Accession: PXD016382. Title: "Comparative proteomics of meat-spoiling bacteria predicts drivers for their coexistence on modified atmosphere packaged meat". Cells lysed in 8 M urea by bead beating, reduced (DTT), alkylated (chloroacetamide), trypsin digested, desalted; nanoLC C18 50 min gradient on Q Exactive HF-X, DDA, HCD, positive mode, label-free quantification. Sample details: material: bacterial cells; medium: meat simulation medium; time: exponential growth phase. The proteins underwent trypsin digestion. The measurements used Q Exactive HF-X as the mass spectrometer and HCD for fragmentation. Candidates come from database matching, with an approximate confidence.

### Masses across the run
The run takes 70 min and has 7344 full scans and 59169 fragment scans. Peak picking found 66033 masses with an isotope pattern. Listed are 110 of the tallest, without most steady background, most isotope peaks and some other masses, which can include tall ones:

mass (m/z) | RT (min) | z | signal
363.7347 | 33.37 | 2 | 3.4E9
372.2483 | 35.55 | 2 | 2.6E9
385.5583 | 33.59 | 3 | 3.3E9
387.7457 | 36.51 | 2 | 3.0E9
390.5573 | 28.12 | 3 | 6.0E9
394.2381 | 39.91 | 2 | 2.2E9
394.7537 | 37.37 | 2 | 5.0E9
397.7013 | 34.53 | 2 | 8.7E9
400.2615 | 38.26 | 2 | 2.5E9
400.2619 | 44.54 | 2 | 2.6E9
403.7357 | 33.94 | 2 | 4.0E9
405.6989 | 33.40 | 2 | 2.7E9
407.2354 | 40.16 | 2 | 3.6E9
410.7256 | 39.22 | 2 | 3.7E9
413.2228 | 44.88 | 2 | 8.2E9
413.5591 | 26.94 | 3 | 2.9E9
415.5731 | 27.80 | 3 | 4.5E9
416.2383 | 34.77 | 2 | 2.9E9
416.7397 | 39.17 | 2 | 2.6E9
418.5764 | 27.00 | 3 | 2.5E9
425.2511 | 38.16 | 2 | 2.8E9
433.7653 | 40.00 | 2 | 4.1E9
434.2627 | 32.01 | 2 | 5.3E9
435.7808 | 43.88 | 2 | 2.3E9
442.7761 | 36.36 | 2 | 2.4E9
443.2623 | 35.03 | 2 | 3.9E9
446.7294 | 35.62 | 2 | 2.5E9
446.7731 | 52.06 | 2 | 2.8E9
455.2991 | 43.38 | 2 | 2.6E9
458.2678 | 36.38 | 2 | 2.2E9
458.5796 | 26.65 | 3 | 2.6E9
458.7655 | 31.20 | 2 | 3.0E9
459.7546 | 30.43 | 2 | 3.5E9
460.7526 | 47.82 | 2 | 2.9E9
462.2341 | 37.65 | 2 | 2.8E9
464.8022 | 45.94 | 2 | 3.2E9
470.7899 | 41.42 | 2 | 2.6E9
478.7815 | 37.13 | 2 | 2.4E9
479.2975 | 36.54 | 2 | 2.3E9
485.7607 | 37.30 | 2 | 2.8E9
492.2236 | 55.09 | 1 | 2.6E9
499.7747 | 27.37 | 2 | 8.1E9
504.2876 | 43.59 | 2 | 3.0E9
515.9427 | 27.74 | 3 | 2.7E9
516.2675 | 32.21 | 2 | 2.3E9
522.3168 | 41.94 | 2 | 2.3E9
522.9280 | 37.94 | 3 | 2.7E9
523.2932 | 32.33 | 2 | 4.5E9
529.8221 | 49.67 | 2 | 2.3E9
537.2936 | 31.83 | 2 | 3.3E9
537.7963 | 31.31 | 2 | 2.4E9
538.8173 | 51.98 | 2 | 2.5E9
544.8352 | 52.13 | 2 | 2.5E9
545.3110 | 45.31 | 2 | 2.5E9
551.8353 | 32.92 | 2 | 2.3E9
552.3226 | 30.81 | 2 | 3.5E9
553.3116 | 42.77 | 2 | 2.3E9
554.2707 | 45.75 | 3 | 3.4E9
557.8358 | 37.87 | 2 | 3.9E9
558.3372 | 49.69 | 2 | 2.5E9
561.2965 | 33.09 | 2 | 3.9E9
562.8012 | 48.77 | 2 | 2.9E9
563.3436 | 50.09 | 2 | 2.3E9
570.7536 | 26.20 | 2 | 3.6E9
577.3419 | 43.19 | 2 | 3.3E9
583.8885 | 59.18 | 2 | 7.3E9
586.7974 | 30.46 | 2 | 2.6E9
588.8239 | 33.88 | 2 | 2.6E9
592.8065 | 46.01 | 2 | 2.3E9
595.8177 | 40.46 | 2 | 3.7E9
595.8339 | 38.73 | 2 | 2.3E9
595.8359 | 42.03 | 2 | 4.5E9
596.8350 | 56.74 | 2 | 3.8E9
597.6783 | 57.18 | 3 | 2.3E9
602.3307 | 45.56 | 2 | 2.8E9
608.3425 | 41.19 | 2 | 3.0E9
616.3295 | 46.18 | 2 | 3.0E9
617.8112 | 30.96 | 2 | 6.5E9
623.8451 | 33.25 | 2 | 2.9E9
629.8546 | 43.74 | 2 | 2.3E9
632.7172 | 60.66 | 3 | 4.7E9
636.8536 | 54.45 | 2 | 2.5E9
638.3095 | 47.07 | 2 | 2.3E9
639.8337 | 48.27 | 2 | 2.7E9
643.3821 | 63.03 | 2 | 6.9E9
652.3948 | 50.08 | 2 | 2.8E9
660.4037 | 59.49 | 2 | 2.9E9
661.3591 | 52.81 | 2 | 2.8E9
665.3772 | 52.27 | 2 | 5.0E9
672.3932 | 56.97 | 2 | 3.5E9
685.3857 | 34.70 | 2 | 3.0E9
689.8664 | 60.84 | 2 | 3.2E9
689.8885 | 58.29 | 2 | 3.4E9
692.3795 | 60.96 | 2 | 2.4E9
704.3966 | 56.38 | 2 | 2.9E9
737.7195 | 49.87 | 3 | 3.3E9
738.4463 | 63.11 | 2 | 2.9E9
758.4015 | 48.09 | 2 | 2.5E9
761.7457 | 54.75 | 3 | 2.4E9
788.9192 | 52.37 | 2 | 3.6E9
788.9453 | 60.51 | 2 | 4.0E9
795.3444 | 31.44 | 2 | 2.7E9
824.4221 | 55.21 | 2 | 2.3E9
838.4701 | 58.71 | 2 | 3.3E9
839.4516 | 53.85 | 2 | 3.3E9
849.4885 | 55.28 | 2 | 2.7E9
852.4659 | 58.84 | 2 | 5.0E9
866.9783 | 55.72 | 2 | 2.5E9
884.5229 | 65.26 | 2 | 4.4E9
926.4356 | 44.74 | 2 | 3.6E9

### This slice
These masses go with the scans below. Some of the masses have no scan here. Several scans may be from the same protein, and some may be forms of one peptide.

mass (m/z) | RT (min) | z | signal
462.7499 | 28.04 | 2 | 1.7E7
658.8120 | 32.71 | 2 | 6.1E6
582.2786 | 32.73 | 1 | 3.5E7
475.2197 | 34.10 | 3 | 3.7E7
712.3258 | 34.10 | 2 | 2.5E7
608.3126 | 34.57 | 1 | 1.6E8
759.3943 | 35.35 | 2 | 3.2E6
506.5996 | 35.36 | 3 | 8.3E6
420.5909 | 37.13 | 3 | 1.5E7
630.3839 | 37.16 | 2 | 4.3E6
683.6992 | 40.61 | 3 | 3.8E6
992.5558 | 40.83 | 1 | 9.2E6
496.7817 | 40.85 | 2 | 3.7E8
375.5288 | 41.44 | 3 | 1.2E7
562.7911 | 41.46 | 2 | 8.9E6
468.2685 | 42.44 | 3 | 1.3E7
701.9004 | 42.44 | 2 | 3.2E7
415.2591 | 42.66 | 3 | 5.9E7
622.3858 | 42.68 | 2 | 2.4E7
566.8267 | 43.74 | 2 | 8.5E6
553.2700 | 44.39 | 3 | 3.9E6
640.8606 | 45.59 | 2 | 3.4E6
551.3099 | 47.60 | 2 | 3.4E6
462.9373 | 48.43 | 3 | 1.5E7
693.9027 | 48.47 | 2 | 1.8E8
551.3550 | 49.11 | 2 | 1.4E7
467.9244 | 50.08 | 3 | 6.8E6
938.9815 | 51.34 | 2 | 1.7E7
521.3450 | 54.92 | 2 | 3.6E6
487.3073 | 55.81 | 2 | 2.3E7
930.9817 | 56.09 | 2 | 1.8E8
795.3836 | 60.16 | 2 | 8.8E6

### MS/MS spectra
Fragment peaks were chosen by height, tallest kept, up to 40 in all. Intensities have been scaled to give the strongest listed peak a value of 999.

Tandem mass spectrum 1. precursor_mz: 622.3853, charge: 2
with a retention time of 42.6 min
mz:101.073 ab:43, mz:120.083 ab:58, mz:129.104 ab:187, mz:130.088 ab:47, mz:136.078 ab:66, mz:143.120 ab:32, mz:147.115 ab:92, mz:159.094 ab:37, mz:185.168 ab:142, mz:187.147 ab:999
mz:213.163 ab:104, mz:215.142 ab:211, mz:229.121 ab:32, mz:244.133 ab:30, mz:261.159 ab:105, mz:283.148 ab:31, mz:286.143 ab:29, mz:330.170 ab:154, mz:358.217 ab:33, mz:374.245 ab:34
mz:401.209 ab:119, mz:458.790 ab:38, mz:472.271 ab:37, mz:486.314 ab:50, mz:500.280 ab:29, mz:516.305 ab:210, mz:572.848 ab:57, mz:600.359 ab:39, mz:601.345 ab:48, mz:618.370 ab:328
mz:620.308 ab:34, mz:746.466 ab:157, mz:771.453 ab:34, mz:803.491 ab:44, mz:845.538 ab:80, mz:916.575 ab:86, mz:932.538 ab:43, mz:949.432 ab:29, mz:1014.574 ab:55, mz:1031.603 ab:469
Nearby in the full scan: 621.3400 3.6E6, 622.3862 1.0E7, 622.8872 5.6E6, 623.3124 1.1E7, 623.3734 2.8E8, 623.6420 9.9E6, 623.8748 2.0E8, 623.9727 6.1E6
Ion assignments: 147.12 is y1 | 746.47 is y6 | 803.49 is y7 | 932.54 is y8 | 1031.60 is y9 | 516.31 is y9²⁺ | 572.85 is y10²⁺ | 213.16 is b2 | 129.10 is y1-H2O | 130.09 is y1-NH3 | 1014.57 is y9-NH3 | 185.17 is a2 | 286.14 is internal VEG
Ranking:
1. VIVEGINMIKK: 0.99
Protein: Large ribosomal subunit protein uL24 (rplX, A0A1D2JVC5)
Probable second peptide in the scan: TIDAVKPFLNK (2+, m/z 623.37): 215.14 is b2 | 261.16 is y2 | 330.17 is b3 | 374.25 is y3 | 401.21 is b4 | 500.28 is b5 | 618.37 is y5 | 845.54 is y7 | 916.58 is y8

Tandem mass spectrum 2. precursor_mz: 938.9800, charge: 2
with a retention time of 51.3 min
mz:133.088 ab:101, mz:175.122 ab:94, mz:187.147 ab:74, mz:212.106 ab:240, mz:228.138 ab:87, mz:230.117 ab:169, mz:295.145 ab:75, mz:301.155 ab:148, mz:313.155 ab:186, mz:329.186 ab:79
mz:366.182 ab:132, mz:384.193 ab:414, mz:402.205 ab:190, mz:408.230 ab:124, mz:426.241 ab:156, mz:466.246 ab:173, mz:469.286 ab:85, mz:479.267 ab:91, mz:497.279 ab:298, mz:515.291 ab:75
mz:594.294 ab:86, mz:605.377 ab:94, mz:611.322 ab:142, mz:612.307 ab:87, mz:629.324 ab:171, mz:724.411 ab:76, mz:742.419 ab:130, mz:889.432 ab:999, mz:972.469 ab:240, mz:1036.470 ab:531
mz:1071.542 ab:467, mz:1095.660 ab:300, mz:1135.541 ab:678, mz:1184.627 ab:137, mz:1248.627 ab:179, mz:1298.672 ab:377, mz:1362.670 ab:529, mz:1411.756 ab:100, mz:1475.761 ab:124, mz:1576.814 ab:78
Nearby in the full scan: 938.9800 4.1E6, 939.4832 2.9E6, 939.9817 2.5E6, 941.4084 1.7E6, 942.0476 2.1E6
Ion assignments: 175.12 is y1 | 466.25 is y4 | 889.43 is y7 | 1036.47 is y8 | 1135.54 is y9 | 1362.67 is y11 | 1475.76 is y12 | 1576.81 is y13 | 230.12 is b3 | 301.16 is b4 | 402.21 is b5 | 515.29 is b6 | 742.42 is b8 | 972.47 is y8-CH4SO | 1071.54 is y9-CH4SO | 1184.63 is y10-CH4SO | 1298.67 is y11-CH4SO | 1411.76 is y12-CH4SO | 212.11 is b3-H2O | 384.19 is b5-H2O | 497.28 is b6-H2O | 611.32 is b7-H2O | 612.31 is b7-NH3 | 724.41 is b8-H2O | 228.14 is internal IN | 329.19 is internal TIN
Ranking:
1. ASAATINIVM(ox)PYYGYAR: 0.99
Protein: Ribose-phosphate pyrophosphokinase (prs, A0A1D2M0D6)

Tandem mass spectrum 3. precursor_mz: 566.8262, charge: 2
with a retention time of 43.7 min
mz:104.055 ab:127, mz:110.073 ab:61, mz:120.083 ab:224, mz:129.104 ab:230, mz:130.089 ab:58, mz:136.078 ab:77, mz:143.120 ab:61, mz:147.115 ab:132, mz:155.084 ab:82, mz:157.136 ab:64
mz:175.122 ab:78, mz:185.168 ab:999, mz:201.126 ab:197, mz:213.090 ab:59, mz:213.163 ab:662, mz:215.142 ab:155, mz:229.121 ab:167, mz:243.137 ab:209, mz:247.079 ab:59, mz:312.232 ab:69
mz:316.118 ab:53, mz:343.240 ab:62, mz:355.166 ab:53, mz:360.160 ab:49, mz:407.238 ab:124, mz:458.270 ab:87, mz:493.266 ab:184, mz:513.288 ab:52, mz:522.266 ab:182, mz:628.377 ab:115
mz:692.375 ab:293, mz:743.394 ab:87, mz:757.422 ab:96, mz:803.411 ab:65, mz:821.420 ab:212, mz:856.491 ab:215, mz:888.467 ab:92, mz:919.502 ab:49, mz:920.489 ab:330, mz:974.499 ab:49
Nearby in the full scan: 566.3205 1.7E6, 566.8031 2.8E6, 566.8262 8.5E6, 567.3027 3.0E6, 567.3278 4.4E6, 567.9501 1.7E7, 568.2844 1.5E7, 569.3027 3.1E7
Compared with scan 1, this peptide measures about 111.12 Da lighter. Recurring here: that scan's b2 and y1. Shifted by that mass: scan 1's y7 to 692.38 (y6 here), y8 to 821.42 (y7 here), y9 to 920.49 (y8 here).
Ion assignments: 147.12 is y1 | 407.24 is y3 | 522.27 is y4 | 692.38 is y6 | 821.42 is y7 | 920.49 is y8 | 213.16 is b2 | 312.23 is b3 | 129.10 is y1-H2O | 130.09 is y1-NH3 | 343.24 is y3-CH4SO | 458.27 is y4-CH4SO | 628.38 is y6-CH4SO | 757.42 is y7-CH4SO | 803.41 is y7-H2O | 856.49 is y8-CH4SO | 185.17 is a2 | 201.13 is internal VE-CO | 229.12 is internal VE | 104.06 is Imm-M
Ranking:
1. VIVEGIN(deam)M(ox)IK: 0.99
Protein: Large ribosomal subunit protein uL24 (rplX, A0A1D2JVC5)

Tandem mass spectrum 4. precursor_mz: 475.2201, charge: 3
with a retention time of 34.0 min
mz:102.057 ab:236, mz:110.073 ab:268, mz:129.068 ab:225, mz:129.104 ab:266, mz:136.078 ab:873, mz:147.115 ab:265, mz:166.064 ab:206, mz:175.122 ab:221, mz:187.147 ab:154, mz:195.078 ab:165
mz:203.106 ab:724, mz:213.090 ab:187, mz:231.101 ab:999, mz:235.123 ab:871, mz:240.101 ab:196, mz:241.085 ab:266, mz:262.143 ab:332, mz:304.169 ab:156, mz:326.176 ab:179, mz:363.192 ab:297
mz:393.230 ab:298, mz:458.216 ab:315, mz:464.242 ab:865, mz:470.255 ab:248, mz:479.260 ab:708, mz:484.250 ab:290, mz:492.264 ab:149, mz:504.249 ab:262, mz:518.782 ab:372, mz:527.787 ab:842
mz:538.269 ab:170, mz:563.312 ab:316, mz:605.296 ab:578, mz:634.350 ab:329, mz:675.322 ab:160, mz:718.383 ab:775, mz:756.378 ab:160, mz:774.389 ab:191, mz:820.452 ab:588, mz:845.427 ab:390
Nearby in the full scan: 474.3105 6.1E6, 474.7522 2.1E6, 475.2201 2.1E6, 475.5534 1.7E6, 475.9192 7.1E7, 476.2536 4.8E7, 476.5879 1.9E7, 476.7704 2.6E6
Ion assignments: 175.12 is y1 | 538.27 is y4 | 675.32 is y5 | 240.10 is b2-H2O | 241.09 is b2-NH3 | 102.06 is a1 | 110.07 is Imm-H
Ranking:
1. EQAESFGHSFER: 0.90
Protein: Endoribonuclease YbeY (rnrY, A0A1D2KAJ2)

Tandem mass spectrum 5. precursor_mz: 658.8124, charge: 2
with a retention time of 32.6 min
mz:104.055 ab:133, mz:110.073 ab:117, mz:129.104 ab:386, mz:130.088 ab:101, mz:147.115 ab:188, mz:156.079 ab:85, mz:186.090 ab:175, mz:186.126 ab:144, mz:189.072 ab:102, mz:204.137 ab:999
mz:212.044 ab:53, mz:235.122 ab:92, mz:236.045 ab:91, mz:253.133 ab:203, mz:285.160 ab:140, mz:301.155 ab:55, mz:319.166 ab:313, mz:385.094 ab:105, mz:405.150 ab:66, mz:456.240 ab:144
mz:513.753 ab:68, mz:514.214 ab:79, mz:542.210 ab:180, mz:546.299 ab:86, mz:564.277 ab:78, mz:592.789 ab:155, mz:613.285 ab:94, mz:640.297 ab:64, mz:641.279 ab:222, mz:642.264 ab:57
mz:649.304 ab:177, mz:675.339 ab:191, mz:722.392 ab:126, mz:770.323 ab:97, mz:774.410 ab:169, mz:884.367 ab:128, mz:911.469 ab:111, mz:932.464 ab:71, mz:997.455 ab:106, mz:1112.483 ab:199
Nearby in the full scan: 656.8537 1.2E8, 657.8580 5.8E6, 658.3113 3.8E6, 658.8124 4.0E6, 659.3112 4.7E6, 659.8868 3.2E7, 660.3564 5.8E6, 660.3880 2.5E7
Ion assignments: 147.12 is y1 | 204.14 is y2 | 546.30 is y5 | 770.32 is b6 | 884.37 is b7 | 1112.48 is b9 | 129.10 is y1-H2O | 130.09 is y1-NH3 | 186.13 is y2-H2O | 649.30 is prec-H2O²⁺ | 110.07 is Imm-H
Ranking:
1. EHNFQNNEVGK isolated at M+1: 0.55
Protein: DUF1430 domain-containing protein (CNY62_10960, A0A1D2KYA4), if the peptide is right

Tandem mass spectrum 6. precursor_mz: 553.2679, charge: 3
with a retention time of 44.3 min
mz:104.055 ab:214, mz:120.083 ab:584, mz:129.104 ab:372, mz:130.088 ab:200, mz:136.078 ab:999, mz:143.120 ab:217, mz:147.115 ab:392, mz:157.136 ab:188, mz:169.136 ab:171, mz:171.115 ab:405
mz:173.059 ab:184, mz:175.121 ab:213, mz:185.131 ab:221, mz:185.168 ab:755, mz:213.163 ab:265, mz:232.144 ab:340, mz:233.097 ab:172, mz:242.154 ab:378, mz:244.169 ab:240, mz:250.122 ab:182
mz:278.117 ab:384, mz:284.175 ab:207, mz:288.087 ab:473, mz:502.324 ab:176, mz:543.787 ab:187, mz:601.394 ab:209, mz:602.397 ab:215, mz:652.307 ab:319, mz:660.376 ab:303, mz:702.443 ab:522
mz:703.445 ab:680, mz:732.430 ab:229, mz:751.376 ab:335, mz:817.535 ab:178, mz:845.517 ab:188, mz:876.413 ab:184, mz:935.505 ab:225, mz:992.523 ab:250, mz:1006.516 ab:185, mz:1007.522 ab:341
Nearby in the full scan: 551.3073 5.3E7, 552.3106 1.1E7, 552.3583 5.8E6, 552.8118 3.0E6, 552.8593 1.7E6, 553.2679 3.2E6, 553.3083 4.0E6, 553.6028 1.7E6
Ion assignments: 147.12 is y1 | 284.18 is y2 | 876.41 is y7 | 213.16 is b2 | 130.09 is y1-NH3 | 185.17 is a2 | 104.06 is Imm-M | 120.08 is Imm-F | 136.08 is Imm-Y
Ranking:
1. VLYNYENFAMEHK: 0.90
Protein: histidine kinase (CNY62_09750, A0A1D2KP12)

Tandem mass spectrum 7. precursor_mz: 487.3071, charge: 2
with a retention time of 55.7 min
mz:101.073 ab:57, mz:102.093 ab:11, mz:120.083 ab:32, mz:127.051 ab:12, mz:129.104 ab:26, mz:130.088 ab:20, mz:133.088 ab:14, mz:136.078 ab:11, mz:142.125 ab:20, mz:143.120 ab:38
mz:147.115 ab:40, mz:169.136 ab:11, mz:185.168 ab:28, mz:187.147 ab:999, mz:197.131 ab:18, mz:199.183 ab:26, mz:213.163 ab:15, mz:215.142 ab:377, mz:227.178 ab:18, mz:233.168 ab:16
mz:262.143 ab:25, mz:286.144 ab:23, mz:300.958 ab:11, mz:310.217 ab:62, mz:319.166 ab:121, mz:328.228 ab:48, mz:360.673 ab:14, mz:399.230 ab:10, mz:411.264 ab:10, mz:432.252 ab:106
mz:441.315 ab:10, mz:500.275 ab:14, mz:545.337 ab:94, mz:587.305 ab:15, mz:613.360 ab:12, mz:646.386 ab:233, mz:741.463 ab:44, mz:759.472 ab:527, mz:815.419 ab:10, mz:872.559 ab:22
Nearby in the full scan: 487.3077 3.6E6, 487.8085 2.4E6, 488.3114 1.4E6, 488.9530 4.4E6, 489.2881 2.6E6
Ion assignments: 147.12 is y1 | 262.14 is y2 | 319.17 is y3 | 432.25 is y4 | 545.34 is y5 | 646.39 is y6 | 759.47 is y7 | 872.56 is y8 | 215.14 is b2 | 328.23 is b3 | 129.10 is y1-H2O | 130.09 is y1-NH3 | 741.46 is y7-H2O | 197.13 is b2-H2O | 310.22 is b3-H2O | 411.26 is b4-H2O | 187.15 is a2 | 199.18 is internal LL-CO | 227.18 is internal LL | 286.14 is internal LGD | 399.23 is internal LLGD | 441.32 is internal LLTL
Ranking:
1. TLLTLLGDK: 0.99
Protein: p-aminobenzoyl-glutamate hydrolase subunit B (abgB, A0A2X0QIE0)

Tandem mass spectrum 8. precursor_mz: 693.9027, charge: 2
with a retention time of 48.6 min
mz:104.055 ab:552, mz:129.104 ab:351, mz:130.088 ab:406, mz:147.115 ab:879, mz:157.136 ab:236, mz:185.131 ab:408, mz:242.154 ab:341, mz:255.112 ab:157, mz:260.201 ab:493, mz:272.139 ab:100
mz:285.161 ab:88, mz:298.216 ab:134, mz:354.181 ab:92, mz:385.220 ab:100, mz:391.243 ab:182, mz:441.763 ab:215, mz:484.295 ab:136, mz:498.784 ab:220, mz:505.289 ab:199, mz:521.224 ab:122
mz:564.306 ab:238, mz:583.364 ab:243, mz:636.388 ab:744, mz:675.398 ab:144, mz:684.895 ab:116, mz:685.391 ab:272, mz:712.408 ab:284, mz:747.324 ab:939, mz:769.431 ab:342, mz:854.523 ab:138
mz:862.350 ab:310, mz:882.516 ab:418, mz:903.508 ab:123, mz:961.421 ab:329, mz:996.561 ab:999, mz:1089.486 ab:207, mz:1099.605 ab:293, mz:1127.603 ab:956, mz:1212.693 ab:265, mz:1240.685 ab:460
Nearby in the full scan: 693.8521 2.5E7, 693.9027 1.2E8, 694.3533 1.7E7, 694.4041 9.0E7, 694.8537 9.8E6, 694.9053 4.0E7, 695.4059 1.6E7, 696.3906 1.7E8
Ion assignments: 147.12 is y1 | 260.20 is y2 | 391.24 is y3 | 505.29 is y4 | 675.40 is y6 | 903.51 is y8 | 636.39 is y11²⁺ | 272.14 is b2 | 484.30 is b4 | 583.36 is b5 | 712.41 is b6 | 769.43 is b7 | 385.22 is b7²⁺ | 882.52 is b8 | 441.76 is b8²⁺ | 996.56 is b9 | 498.78 is b9²⁺ | 1127.60 is b10 | 564.31 is b10²⁺ | 1240.69 is b11 | 129.10 is y1-H2O | 130.09 is y1-NH3 | 255.11 is b2-NH3 | 354.18 is b3-NH3 | 854.52 is a8 | 1099.61 is a10 | 1212.69 is a11 | 684.90 is prec-H2O²⁺ | 685.39 is prec-NH3²⁺ | 285.16 is internal GIN | 104.06 is Imm-M
Ranking:
1. DRVIVEGINMIK: 0.99
Protein: Large ribosomal subunit protein uL24 (rplX, A0A1D2JVC5)

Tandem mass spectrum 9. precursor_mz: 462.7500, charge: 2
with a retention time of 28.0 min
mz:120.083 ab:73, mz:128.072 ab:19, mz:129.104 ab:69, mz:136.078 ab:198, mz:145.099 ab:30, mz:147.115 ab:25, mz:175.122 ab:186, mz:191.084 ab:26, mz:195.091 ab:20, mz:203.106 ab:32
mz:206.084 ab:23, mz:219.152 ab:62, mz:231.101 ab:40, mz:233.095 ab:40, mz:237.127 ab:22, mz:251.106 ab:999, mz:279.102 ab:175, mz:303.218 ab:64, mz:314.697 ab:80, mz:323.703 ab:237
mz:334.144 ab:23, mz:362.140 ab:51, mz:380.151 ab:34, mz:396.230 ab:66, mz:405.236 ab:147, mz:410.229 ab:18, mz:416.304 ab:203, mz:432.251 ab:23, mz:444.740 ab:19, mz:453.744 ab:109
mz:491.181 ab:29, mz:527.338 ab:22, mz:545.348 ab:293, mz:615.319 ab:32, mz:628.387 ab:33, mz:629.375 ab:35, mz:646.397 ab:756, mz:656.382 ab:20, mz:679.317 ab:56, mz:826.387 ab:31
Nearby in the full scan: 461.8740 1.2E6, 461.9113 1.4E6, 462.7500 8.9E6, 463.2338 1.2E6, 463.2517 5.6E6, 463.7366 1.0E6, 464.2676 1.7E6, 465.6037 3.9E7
Ion assignments: 175.12 is y1 | 303.22 is y2 | 416.30 is y3 | 545.35 is y4 | 646.40 is y5 | 323.70 is y5²⁺ | 405.24 is y6²⁺ | 279.10 is b2 | 380.15 is b3 | 527.34 is y4-H2O | 628.39 is y5-H2O | 629.38 is y5-NH3 | 314.70 is y5-H2O²⁺ | 396.23 is y6-H2O²⁺ | 362.14 is b3-H2O | 491.18 is b4-H2O | 251.11 is a2 | 453.74 is prec-H2O²⁺ | 203.11 is internal TE-CO | 231.10 is internal TE | 136.08 is Imm-Y
Ranking:
1. DYTELKR: 0.99
Protein: histidine kinase (CNY62_09750, A0A1D2KP12)

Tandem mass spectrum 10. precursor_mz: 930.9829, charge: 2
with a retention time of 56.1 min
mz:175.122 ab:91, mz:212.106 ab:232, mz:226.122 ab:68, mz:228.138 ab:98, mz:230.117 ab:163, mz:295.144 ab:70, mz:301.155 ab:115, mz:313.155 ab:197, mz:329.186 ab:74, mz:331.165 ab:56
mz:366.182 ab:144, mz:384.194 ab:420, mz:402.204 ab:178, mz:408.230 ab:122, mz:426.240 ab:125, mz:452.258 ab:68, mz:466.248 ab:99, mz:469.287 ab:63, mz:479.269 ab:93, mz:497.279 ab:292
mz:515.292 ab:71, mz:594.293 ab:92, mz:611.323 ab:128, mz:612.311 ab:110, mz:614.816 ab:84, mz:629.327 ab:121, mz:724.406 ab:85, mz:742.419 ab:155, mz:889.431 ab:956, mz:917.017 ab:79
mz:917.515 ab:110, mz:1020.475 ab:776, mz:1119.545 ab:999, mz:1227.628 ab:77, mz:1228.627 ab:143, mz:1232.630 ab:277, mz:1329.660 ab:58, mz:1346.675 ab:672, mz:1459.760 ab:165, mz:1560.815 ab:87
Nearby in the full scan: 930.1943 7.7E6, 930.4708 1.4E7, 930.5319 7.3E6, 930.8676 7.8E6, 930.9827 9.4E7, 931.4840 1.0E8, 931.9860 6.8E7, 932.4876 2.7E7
Against scan 2, the neutral mass is about 15.99 Da lighter. Shared peaks include that scan's b3, b4, b5, b6, b8, y1, y4 and y7. Moved by the same mass: that scan's y8 to 1020.48, y9 to 1119.55, y11 to 1346.68, y12 to 1459.76, y13 to 1560.82.
Ion assignments: 175.12 is y1 | 466.25 is y4 | 889.43 is y7 | 1020.48 is y8 | 1119.55 is y9 | 1346.68 is y11 | 1459.76 is y12 | 1560.82 is y13 | 230.12 is b3 | 301.16 is b4 | 402.20 is b5 | 515.29 is b6 | 742.42 is b8 | 1329.66 is y11-NH3 | 212.11 is b3-H2O | 384.19 is b5-H2O | 497.28 is b6-H2O | 611.32 is b7-H2O | 612.31 is b7-NH3 | 724.41 is b8-H2O | 228.14 is internal IN | 329.19 is internal TIN | 331.17 is internal SAAT
Ranking:
1. ASAATINIVMPYYGYAR: 0.99
Protein: Ribose-phosphate pyrophosphokinase (prs, A0A1D2M0D6)

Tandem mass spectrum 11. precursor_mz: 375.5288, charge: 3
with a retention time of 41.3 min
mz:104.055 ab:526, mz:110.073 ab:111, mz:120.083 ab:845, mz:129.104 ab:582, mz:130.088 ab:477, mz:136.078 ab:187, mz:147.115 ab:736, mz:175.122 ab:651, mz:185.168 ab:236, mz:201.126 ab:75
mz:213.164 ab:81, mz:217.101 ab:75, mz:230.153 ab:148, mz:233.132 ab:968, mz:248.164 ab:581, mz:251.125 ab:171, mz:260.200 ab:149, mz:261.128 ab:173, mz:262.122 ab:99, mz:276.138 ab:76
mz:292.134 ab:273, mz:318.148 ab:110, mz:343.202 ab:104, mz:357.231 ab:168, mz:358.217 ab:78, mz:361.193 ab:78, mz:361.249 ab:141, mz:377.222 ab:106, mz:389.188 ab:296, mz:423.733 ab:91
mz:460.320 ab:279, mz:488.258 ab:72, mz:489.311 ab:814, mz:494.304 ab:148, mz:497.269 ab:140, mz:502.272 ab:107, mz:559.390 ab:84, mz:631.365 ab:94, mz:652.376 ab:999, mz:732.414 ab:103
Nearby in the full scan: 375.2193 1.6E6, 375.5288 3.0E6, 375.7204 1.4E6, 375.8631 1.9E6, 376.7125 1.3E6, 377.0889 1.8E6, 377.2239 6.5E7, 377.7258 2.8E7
Ion assignments: 147.12 is y1 | 260.20 is y2 | 494.30 is y4 | 631.37 is y5 | 732.41 is y6 | 423.73 is y7²⁺ | 497.27 is y8²⁺ | 129.10 is y1-H2O | 130.09 is y1-NH3 | 488.26 is y8-H2O²⁺ | 251.13 is a2 | 104.06 is Imm-M | 110.07 is Imm-H | 120.08 is Imm-F
Ranking:
1. MFNTHSFIK: 0.99
Protein: p-aminobenzoyl-glutamate hydrolase subunit B (abgB, A0A2X0QIE0)

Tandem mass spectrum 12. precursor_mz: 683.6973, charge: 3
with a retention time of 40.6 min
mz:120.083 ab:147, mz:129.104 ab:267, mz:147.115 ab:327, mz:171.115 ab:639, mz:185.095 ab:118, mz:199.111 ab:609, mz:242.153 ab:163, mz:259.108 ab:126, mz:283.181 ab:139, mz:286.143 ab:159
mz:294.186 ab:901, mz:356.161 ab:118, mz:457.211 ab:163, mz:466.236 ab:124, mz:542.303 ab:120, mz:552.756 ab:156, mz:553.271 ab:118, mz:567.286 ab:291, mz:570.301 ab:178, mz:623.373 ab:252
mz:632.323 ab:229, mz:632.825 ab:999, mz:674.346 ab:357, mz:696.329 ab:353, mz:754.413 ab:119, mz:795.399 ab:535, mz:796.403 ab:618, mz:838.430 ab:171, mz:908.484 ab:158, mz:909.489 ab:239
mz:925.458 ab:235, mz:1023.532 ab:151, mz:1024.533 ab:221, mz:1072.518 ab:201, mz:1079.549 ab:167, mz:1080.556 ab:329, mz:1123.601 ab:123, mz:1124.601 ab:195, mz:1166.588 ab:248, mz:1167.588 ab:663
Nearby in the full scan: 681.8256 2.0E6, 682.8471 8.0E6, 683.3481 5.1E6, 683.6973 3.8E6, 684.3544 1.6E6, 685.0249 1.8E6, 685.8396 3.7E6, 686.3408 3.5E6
Ion assignments: 838.43 is y8 | 925.46 is y9 | 1024.53 is y10 | 1123.60 is y11 | 1124.60 is b11 | 908.48 is y18-H2O²⁺
Ranking:
1. NTID(-h2o)TSNVVVVSPDHGGVTR: 0.10
2. NT(-h2o)IDTSNVVVVSPDHGGVTR: 0.10
3. NTIDT(-h2o)SNVVVVSPDHGGVTR: 0.10
4. NTIDTS(-h2o)NVVVVSPDHGGVTR: 0.10
Protein: Ribose-phosphate pyrophosphokinase (prs, A0A1D2M0D6), if the peptide is right

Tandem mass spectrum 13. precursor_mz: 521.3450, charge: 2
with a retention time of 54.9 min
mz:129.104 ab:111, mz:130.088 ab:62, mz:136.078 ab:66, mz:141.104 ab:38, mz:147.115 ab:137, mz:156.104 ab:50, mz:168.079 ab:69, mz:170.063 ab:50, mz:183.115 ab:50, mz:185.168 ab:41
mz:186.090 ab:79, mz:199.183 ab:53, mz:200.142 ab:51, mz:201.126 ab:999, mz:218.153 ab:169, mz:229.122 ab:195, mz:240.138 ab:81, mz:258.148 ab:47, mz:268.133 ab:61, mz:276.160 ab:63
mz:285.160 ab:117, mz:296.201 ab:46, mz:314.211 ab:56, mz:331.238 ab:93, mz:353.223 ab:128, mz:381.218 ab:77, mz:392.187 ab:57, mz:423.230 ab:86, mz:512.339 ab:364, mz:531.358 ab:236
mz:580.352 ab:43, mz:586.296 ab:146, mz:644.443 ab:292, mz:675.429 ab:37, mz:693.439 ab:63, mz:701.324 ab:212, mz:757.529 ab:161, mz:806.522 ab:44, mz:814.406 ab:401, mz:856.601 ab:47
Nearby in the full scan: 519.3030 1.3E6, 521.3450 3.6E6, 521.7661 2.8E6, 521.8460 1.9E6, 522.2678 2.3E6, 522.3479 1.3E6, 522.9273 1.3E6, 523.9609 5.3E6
Ion assignments: 147.12 is y1 | 218.15 is y2 | 331.24 is y3 | 531.36 is y5 | 644.44 is y6 | 757.53 is y7 | 856.60 is y8 | 186.09 is b2 | 285.16 is b3 | 129.10 is y1-H2O | 130.09 is y1-NH3 | 200.14 is y2-H2O | 201.13 is y2-NH3 | 314.21 is y3-NH3 | 168.08 is b2-H2O | 268.13 is b3-NH3 | 381.22 is b4-NH3 | 580.35 is b6-H2O | 693.44 is b7-H2O | 806.52 is b8-H2O | 512.34 is prec-H2O²⁺
Ranking:
1. QGVILSIIAK: 0.99
Protein: Large ribosomal subunit protein uL24 (rplX, A0A1D2JVC5)

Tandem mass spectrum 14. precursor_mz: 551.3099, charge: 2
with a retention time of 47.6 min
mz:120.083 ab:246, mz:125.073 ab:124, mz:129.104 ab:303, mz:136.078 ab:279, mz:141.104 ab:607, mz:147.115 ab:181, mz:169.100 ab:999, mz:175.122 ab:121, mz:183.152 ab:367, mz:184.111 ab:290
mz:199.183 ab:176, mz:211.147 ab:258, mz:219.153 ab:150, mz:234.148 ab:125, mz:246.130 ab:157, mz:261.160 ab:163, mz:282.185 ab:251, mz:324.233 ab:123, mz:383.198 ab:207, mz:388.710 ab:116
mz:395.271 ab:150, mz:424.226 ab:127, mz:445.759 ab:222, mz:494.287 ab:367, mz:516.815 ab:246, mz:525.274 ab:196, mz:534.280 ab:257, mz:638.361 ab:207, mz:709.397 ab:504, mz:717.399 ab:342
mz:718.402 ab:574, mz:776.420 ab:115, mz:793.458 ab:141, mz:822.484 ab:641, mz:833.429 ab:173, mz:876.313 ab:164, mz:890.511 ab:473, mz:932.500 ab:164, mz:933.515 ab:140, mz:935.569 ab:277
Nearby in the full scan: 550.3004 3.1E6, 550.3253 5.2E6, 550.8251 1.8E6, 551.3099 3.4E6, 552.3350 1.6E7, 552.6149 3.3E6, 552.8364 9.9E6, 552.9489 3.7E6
Ion assignments: 147.12 is y1 | 234.15 is y2 | 793.46 is y7 | 890.51 is y8 | 445.76 is y8²⁺ | 494.29 is y9²⁺ | 129.10 is y1-H2O | 184.11 is a2 | 120.08 is Imm-F
Ranking:
1. NPPADIFLSK: 0.99
Protein: histidine kinase (CNY62_09750, A0A1D2KP12)

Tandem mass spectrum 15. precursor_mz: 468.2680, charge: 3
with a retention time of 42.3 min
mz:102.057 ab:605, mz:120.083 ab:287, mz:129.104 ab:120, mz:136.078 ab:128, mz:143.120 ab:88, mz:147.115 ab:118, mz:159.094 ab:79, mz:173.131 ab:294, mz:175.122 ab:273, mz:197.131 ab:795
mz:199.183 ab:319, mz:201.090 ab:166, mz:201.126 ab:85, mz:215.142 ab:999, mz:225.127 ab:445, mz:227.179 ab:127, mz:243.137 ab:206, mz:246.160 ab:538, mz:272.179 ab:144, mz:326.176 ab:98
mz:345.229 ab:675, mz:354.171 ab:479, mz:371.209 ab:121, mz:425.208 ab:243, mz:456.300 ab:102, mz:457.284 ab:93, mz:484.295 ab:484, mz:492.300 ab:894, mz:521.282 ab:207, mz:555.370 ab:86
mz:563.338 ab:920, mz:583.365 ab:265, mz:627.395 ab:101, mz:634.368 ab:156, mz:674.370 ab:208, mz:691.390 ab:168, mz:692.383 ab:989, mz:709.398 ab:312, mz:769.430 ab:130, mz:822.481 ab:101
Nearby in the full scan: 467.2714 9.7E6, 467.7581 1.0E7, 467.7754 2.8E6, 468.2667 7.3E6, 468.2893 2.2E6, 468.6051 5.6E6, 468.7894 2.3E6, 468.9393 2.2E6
Compared with scan 8, this peptide measures about 15.99 Da heavier. Shared peaks include that scan's b4, b5, b7 and y1. Shifted by that mass: that scan's y4 to 521.28, y6 to 691.39.
Ion assignments: 147.12 is y1 | 521.28 is y4 | 634.37 is y5 | 691.39 is y6 | 371.21 is b3 | 484.30 is b4 | 583.37 is b5 | 769.43 is b7 | 129.10 is y1-H2O | 457.28 is y4-CH4SO | 627.40 is y6-CH4SO | 674.37 is y6-NH3 | 456.30 is a4 | 555.37 is a5 | 102.06 is Imm-E
Ranking:
1. DRVIVEGINM(ox)IK: 0.99
Protein: Large ribosomal subunit protein uL24 (rplX, A0A1D2JVC5)
Probable second peptide in the scan: ELEAFVAR (2+, m/z 467.76): 175.12 is y1 | 243.14 is b2 | 246.16 is y2 | 345.23 is y3 | 492.30 is y4 | 563.34 is y5 | 692.38 is y6

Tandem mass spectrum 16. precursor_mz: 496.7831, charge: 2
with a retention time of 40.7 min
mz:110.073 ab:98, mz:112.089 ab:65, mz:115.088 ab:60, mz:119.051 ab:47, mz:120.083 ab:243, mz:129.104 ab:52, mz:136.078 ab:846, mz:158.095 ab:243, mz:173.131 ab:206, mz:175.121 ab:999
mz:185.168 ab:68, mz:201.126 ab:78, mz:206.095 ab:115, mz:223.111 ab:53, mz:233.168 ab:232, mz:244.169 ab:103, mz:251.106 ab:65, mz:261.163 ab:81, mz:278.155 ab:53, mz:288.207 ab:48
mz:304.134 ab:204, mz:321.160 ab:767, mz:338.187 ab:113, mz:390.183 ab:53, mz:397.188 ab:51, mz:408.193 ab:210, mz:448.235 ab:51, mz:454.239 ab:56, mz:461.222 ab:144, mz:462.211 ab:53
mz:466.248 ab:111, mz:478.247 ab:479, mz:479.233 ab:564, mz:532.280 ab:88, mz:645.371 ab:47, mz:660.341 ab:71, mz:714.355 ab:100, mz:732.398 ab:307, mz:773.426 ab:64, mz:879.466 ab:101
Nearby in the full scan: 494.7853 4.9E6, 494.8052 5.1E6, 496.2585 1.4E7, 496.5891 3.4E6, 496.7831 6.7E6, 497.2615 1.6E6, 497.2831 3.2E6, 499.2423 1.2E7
Ion assignments: 244.17 is y2 | 532.28 is y5 | 645.37 is y6 | 732.40 is y7 | 879.47 is y8 | 261.16 is b2 | 129.10 is y1-H2O | 233.17 is a2 | 120.08 is Imm-F
Ranking:
1. IFSLSSNPK: 0.99
Protein: Ribose-phosphate pyrophosphokinase (prs, A0A1D2M0D6)

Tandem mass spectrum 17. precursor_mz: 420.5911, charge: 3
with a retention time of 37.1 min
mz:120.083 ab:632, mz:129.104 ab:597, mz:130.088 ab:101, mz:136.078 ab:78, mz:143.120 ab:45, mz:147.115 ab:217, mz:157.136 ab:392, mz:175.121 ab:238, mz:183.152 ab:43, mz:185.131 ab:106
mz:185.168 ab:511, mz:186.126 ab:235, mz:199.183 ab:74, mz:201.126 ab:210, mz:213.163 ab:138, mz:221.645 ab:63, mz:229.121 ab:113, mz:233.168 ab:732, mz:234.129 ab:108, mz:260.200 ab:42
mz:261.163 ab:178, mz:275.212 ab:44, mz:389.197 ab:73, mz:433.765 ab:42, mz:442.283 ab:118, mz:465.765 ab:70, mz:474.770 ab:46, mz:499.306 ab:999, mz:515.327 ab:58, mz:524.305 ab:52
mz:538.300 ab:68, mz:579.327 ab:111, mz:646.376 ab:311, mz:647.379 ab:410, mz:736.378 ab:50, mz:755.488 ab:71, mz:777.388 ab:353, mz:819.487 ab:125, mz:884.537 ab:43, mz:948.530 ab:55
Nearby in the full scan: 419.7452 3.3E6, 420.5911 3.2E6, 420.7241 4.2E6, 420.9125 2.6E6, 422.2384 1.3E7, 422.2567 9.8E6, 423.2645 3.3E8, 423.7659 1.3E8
Against scan 1, this peptide measures about 16.00 Da heavier. The peaks in common include scan 1's b2 and y1. Shifted by that mass, divided by the ion's charge: scan 1's y7 to 819.49, y8 to 948.53, y9²⁺ to 524.31.
Ion assignments: 147.12 is y1 | 275.21 is y2 | 819.49 is y7 | 948.53 is y8 | 474.77 is y8²⁺ | 524.31 is y9²⁺ | 213.16 is b2 | 129.10 is y1-H2O | 130.09 is y1-NH3 | 755.49 is y7-CH4SO | 884.54 is y8-CH4SO | 465.77 is y8-H2O²⁺ | 185.17 is a2
Ranking:
1. VIVEGINM(ox)IKK: 0.99
Protein: Large ribosomal subunit protein uL24 (rplX, A0A1D2JVC5)

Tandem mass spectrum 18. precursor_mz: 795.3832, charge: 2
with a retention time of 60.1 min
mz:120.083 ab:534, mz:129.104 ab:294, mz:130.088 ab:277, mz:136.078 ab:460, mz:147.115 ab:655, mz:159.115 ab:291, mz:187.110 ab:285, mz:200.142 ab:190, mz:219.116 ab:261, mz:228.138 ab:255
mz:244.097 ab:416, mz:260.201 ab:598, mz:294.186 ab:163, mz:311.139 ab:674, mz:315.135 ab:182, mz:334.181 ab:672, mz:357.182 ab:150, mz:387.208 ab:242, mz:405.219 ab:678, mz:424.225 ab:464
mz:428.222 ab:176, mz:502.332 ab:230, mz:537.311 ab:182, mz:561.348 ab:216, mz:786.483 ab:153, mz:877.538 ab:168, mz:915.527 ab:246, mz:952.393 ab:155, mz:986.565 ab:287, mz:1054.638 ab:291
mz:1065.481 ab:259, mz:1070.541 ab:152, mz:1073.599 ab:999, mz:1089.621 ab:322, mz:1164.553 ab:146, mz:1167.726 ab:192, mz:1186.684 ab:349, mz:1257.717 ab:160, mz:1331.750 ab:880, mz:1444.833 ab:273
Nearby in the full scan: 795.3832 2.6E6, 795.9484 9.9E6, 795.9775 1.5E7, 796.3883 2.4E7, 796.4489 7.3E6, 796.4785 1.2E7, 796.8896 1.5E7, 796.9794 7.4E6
Ion assignments: no assignments
Ranking: no confident match

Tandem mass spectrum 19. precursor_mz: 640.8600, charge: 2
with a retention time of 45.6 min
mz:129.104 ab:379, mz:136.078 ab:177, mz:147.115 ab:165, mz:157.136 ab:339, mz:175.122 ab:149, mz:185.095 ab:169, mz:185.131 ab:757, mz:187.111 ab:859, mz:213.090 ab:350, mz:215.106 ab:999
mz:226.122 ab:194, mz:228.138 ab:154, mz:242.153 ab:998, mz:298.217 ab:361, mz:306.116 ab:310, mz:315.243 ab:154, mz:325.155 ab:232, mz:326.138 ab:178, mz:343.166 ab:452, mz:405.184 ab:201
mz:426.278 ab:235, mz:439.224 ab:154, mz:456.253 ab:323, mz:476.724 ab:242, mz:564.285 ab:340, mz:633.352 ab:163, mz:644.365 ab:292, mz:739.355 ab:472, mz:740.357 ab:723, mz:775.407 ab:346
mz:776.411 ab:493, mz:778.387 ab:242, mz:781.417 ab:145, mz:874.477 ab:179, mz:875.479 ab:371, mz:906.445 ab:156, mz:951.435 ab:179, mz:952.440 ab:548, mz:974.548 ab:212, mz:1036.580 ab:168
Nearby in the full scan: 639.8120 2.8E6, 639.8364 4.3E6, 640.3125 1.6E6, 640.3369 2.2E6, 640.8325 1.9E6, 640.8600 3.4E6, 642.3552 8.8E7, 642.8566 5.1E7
Ion assignments: 147.12 is y1 | 781.42 is y7 | 1036.58 is y10 | 226.12 is b2-H2O
Ranking:
1. DKAAIFTALSDK isolated at M+1: 0.45
Protein: p-aminobenzoyl-glutamate hydrolase subunit B (abgB, A0A2X0QIE0), if the peptide is right

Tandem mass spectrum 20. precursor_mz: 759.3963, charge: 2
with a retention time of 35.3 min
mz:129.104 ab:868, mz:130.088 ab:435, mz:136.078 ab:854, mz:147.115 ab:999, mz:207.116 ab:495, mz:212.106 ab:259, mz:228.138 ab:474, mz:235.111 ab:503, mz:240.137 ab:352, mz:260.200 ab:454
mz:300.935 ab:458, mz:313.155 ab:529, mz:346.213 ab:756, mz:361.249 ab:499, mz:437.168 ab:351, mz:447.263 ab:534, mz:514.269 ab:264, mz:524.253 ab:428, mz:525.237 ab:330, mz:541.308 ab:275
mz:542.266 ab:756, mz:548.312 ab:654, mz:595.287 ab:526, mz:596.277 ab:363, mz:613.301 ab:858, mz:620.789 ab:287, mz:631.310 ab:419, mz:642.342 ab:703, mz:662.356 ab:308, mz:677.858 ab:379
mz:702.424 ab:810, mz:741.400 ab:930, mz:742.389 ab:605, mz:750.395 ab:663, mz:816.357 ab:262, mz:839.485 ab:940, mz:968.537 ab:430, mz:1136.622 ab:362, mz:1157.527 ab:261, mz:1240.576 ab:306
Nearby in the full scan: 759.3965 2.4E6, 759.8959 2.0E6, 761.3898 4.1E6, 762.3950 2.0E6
Ion assignments: 147.12 is y1 | 260.20 is y2 | 361.25 is y3 | 702.42 is y7 | 839.49 is y8 | 968.54 is y9 | 541.31 is y10²⁺ | 642.34 is y12²⁺ | 677.86 is y13²⁺ | 235.11 is b2 | 437.17 is b4 | 816.36 is b7 | 1157.53 is b11 | 129.10 is y1-H2O | 130.09 is y1-NH3 | 1240.58 is b12-H2O | 620.79 is b12-H2O²⁺ | 207.12 is a2 | 750.40 is prec-H2O²⁺ | 228.14 is internal QV | 136.08 is Imm-Y
Ranking:
1. YASDLEHGGQVTIK: 0.99
Protein: histidine kinase (CNY62_09750, A0A1D2KP12)

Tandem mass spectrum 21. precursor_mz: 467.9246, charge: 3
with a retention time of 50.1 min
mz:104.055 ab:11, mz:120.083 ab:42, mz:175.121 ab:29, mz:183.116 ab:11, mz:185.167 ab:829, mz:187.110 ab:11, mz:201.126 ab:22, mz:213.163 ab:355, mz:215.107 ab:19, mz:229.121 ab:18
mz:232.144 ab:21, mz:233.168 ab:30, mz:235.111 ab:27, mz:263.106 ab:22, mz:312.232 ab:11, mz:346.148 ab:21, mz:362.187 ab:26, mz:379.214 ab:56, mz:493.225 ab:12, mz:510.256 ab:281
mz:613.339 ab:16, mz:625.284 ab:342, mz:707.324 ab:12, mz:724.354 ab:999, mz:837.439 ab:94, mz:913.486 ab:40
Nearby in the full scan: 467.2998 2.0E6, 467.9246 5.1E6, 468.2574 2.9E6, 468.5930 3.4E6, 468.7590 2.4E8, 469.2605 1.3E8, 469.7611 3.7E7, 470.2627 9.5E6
Ion assignments: 613.34 is y5 | 913.49 is y8 | 229.12 is b2 | 201.13 is a2 | 120.08 is Imm-F
Ranking:
1. IDFISNVSHELK: 0.90
Protein: histidine kinase (CNY62_09750, A0A1D2KP12)

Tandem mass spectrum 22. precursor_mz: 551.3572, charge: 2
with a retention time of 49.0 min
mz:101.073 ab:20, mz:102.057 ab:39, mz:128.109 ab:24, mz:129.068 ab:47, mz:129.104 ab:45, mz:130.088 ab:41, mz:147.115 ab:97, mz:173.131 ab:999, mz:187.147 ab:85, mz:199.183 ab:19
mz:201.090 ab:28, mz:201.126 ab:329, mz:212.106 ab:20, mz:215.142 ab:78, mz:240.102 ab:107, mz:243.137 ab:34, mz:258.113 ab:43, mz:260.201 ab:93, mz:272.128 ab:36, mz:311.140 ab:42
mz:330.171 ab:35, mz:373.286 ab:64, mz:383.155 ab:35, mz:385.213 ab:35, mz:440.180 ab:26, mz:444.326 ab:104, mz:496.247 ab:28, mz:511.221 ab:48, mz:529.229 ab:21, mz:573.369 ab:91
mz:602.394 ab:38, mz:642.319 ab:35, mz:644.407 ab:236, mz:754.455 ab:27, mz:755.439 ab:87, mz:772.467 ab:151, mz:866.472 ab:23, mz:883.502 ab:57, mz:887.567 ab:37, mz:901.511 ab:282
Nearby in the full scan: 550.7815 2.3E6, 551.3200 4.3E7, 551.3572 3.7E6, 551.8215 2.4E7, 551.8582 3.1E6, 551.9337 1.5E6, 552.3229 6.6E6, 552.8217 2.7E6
Ion assignments: 147.12 is y1 | 887.57 is y8 | 215.14 is b2 | 130.09 is y1-NH3 | 187.15 is a2
Ranking:
1. TLLTLLGDKK: 0.45
2. LSKISAELLK: 0.25
Protein: p-aminobenzoyl-glutamate hydrolase subunit B (abgB, A0A2X0QIE0), if the peptide is right

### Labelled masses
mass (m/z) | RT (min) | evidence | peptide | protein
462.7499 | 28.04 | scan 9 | DYTELKR | histidine kinase (A0A1D2KP12)
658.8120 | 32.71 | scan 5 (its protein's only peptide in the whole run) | EHNFQNNEVGK isolated at M+1 (uncertain) | DUF1430 domain-containing protein (A0A1D2KYA4), if the peptide is right (rests on one peptide)
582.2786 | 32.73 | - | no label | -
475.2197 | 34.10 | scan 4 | EQAESFGHSFER | rnrY
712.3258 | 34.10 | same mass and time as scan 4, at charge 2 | EQAESFGHSFER | rnrY
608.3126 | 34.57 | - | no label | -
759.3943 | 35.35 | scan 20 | YASDLEHGGQVTIK | histidine kinase (A0A1D2KP12)
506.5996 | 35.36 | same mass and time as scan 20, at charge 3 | YASDLEHGGQVTIK | histidine kinase (A0A1D2KP12)
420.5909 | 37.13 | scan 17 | VIVEGINM(ox)IKK | rplX
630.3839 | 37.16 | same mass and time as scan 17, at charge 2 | VIVEGINM(ox)IKK | rplX
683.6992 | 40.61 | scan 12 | NTID(-h2o)TSNVVVVSPDHGGVTR (only a guess) | prs, if the peptide is right
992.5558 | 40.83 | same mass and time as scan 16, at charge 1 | IFSLSSNPK | prs
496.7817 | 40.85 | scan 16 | IFSLSSNPK | prs
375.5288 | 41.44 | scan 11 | MFNTHSFIK | abgB
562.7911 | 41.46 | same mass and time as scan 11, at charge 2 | MFNTHSFIK | abgB
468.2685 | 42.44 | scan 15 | DRVIVEGINM(ox)IK | rplX
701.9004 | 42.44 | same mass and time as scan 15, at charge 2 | DRVIVEGINM(ox)IK | rplX
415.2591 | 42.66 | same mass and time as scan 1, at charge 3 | VIVEGINMIKK | rplX
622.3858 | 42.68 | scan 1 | VIVEGINMIKK | rplX
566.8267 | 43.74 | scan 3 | VIVEGIN(deam)M(ox)IK | rplX
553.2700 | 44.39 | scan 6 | VLYNYENFAMEHK | histidine kinase (A0A1D2KP12)
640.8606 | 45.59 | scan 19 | DKAAIFTALSDK isolated at M+1 (only a guess) | abgB, if the peptide is right
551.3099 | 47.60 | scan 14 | NPPADIFLSK | histidine kinase (A0A1D2KP12)
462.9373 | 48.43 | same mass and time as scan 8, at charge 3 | DRVIVEGINMIK | rplX
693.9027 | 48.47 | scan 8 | DRVIVEGINMIK | rplX
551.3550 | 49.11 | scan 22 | TLLTLLGDKK (only a guess) | abgB, if the peptide is right
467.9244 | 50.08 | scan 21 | IDFISNVSHELK | histidine kinase (A0A1D2KP12)
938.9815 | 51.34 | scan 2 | ASAATINIVM(ox)PYYGYAR | prs
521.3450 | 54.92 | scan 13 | QGVILSIIAK | rplX
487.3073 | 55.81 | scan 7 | TLLTLLGDK | abgB
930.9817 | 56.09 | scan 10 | ASAATINIVMPYYGYAR | prs
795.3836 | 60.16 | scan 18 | no label | -

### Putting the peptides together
- Scans 1, 3, 8, 13, 15 and 17: 4 peptides of Large ribosomal subunit protein uL24 (rplX, A0A1D2JVC5). These scans cover residues 20-29 and 31-43 of its 102 residues.
- Scans 2, 10 and 16: 2 peptides of Ribose-phosphate pyrophosphokinase (prs, A0A1D2M0D6). These scans cover residues 12-20 and 86-102 of its 318 residues. Scan 12 may belong here too.
- Scans 6, 9, 14, 20 and 21: 5 peptides of histidine kinase (CNY62_09750, A0A1D2KP12). These scans cover residues 280-289, 353-359, 365-376, 448-460 and 495-508 of its 603 residues.
- Scans 7 and 11: 2 peptides of p-aminobenzoyl-glutamate hydrolase subunit B (abgB, A0A2X0QIE0). These scans cover residues 1-9 and 348-356 of its 465 residues. Scans 19 and 22 may belong here too.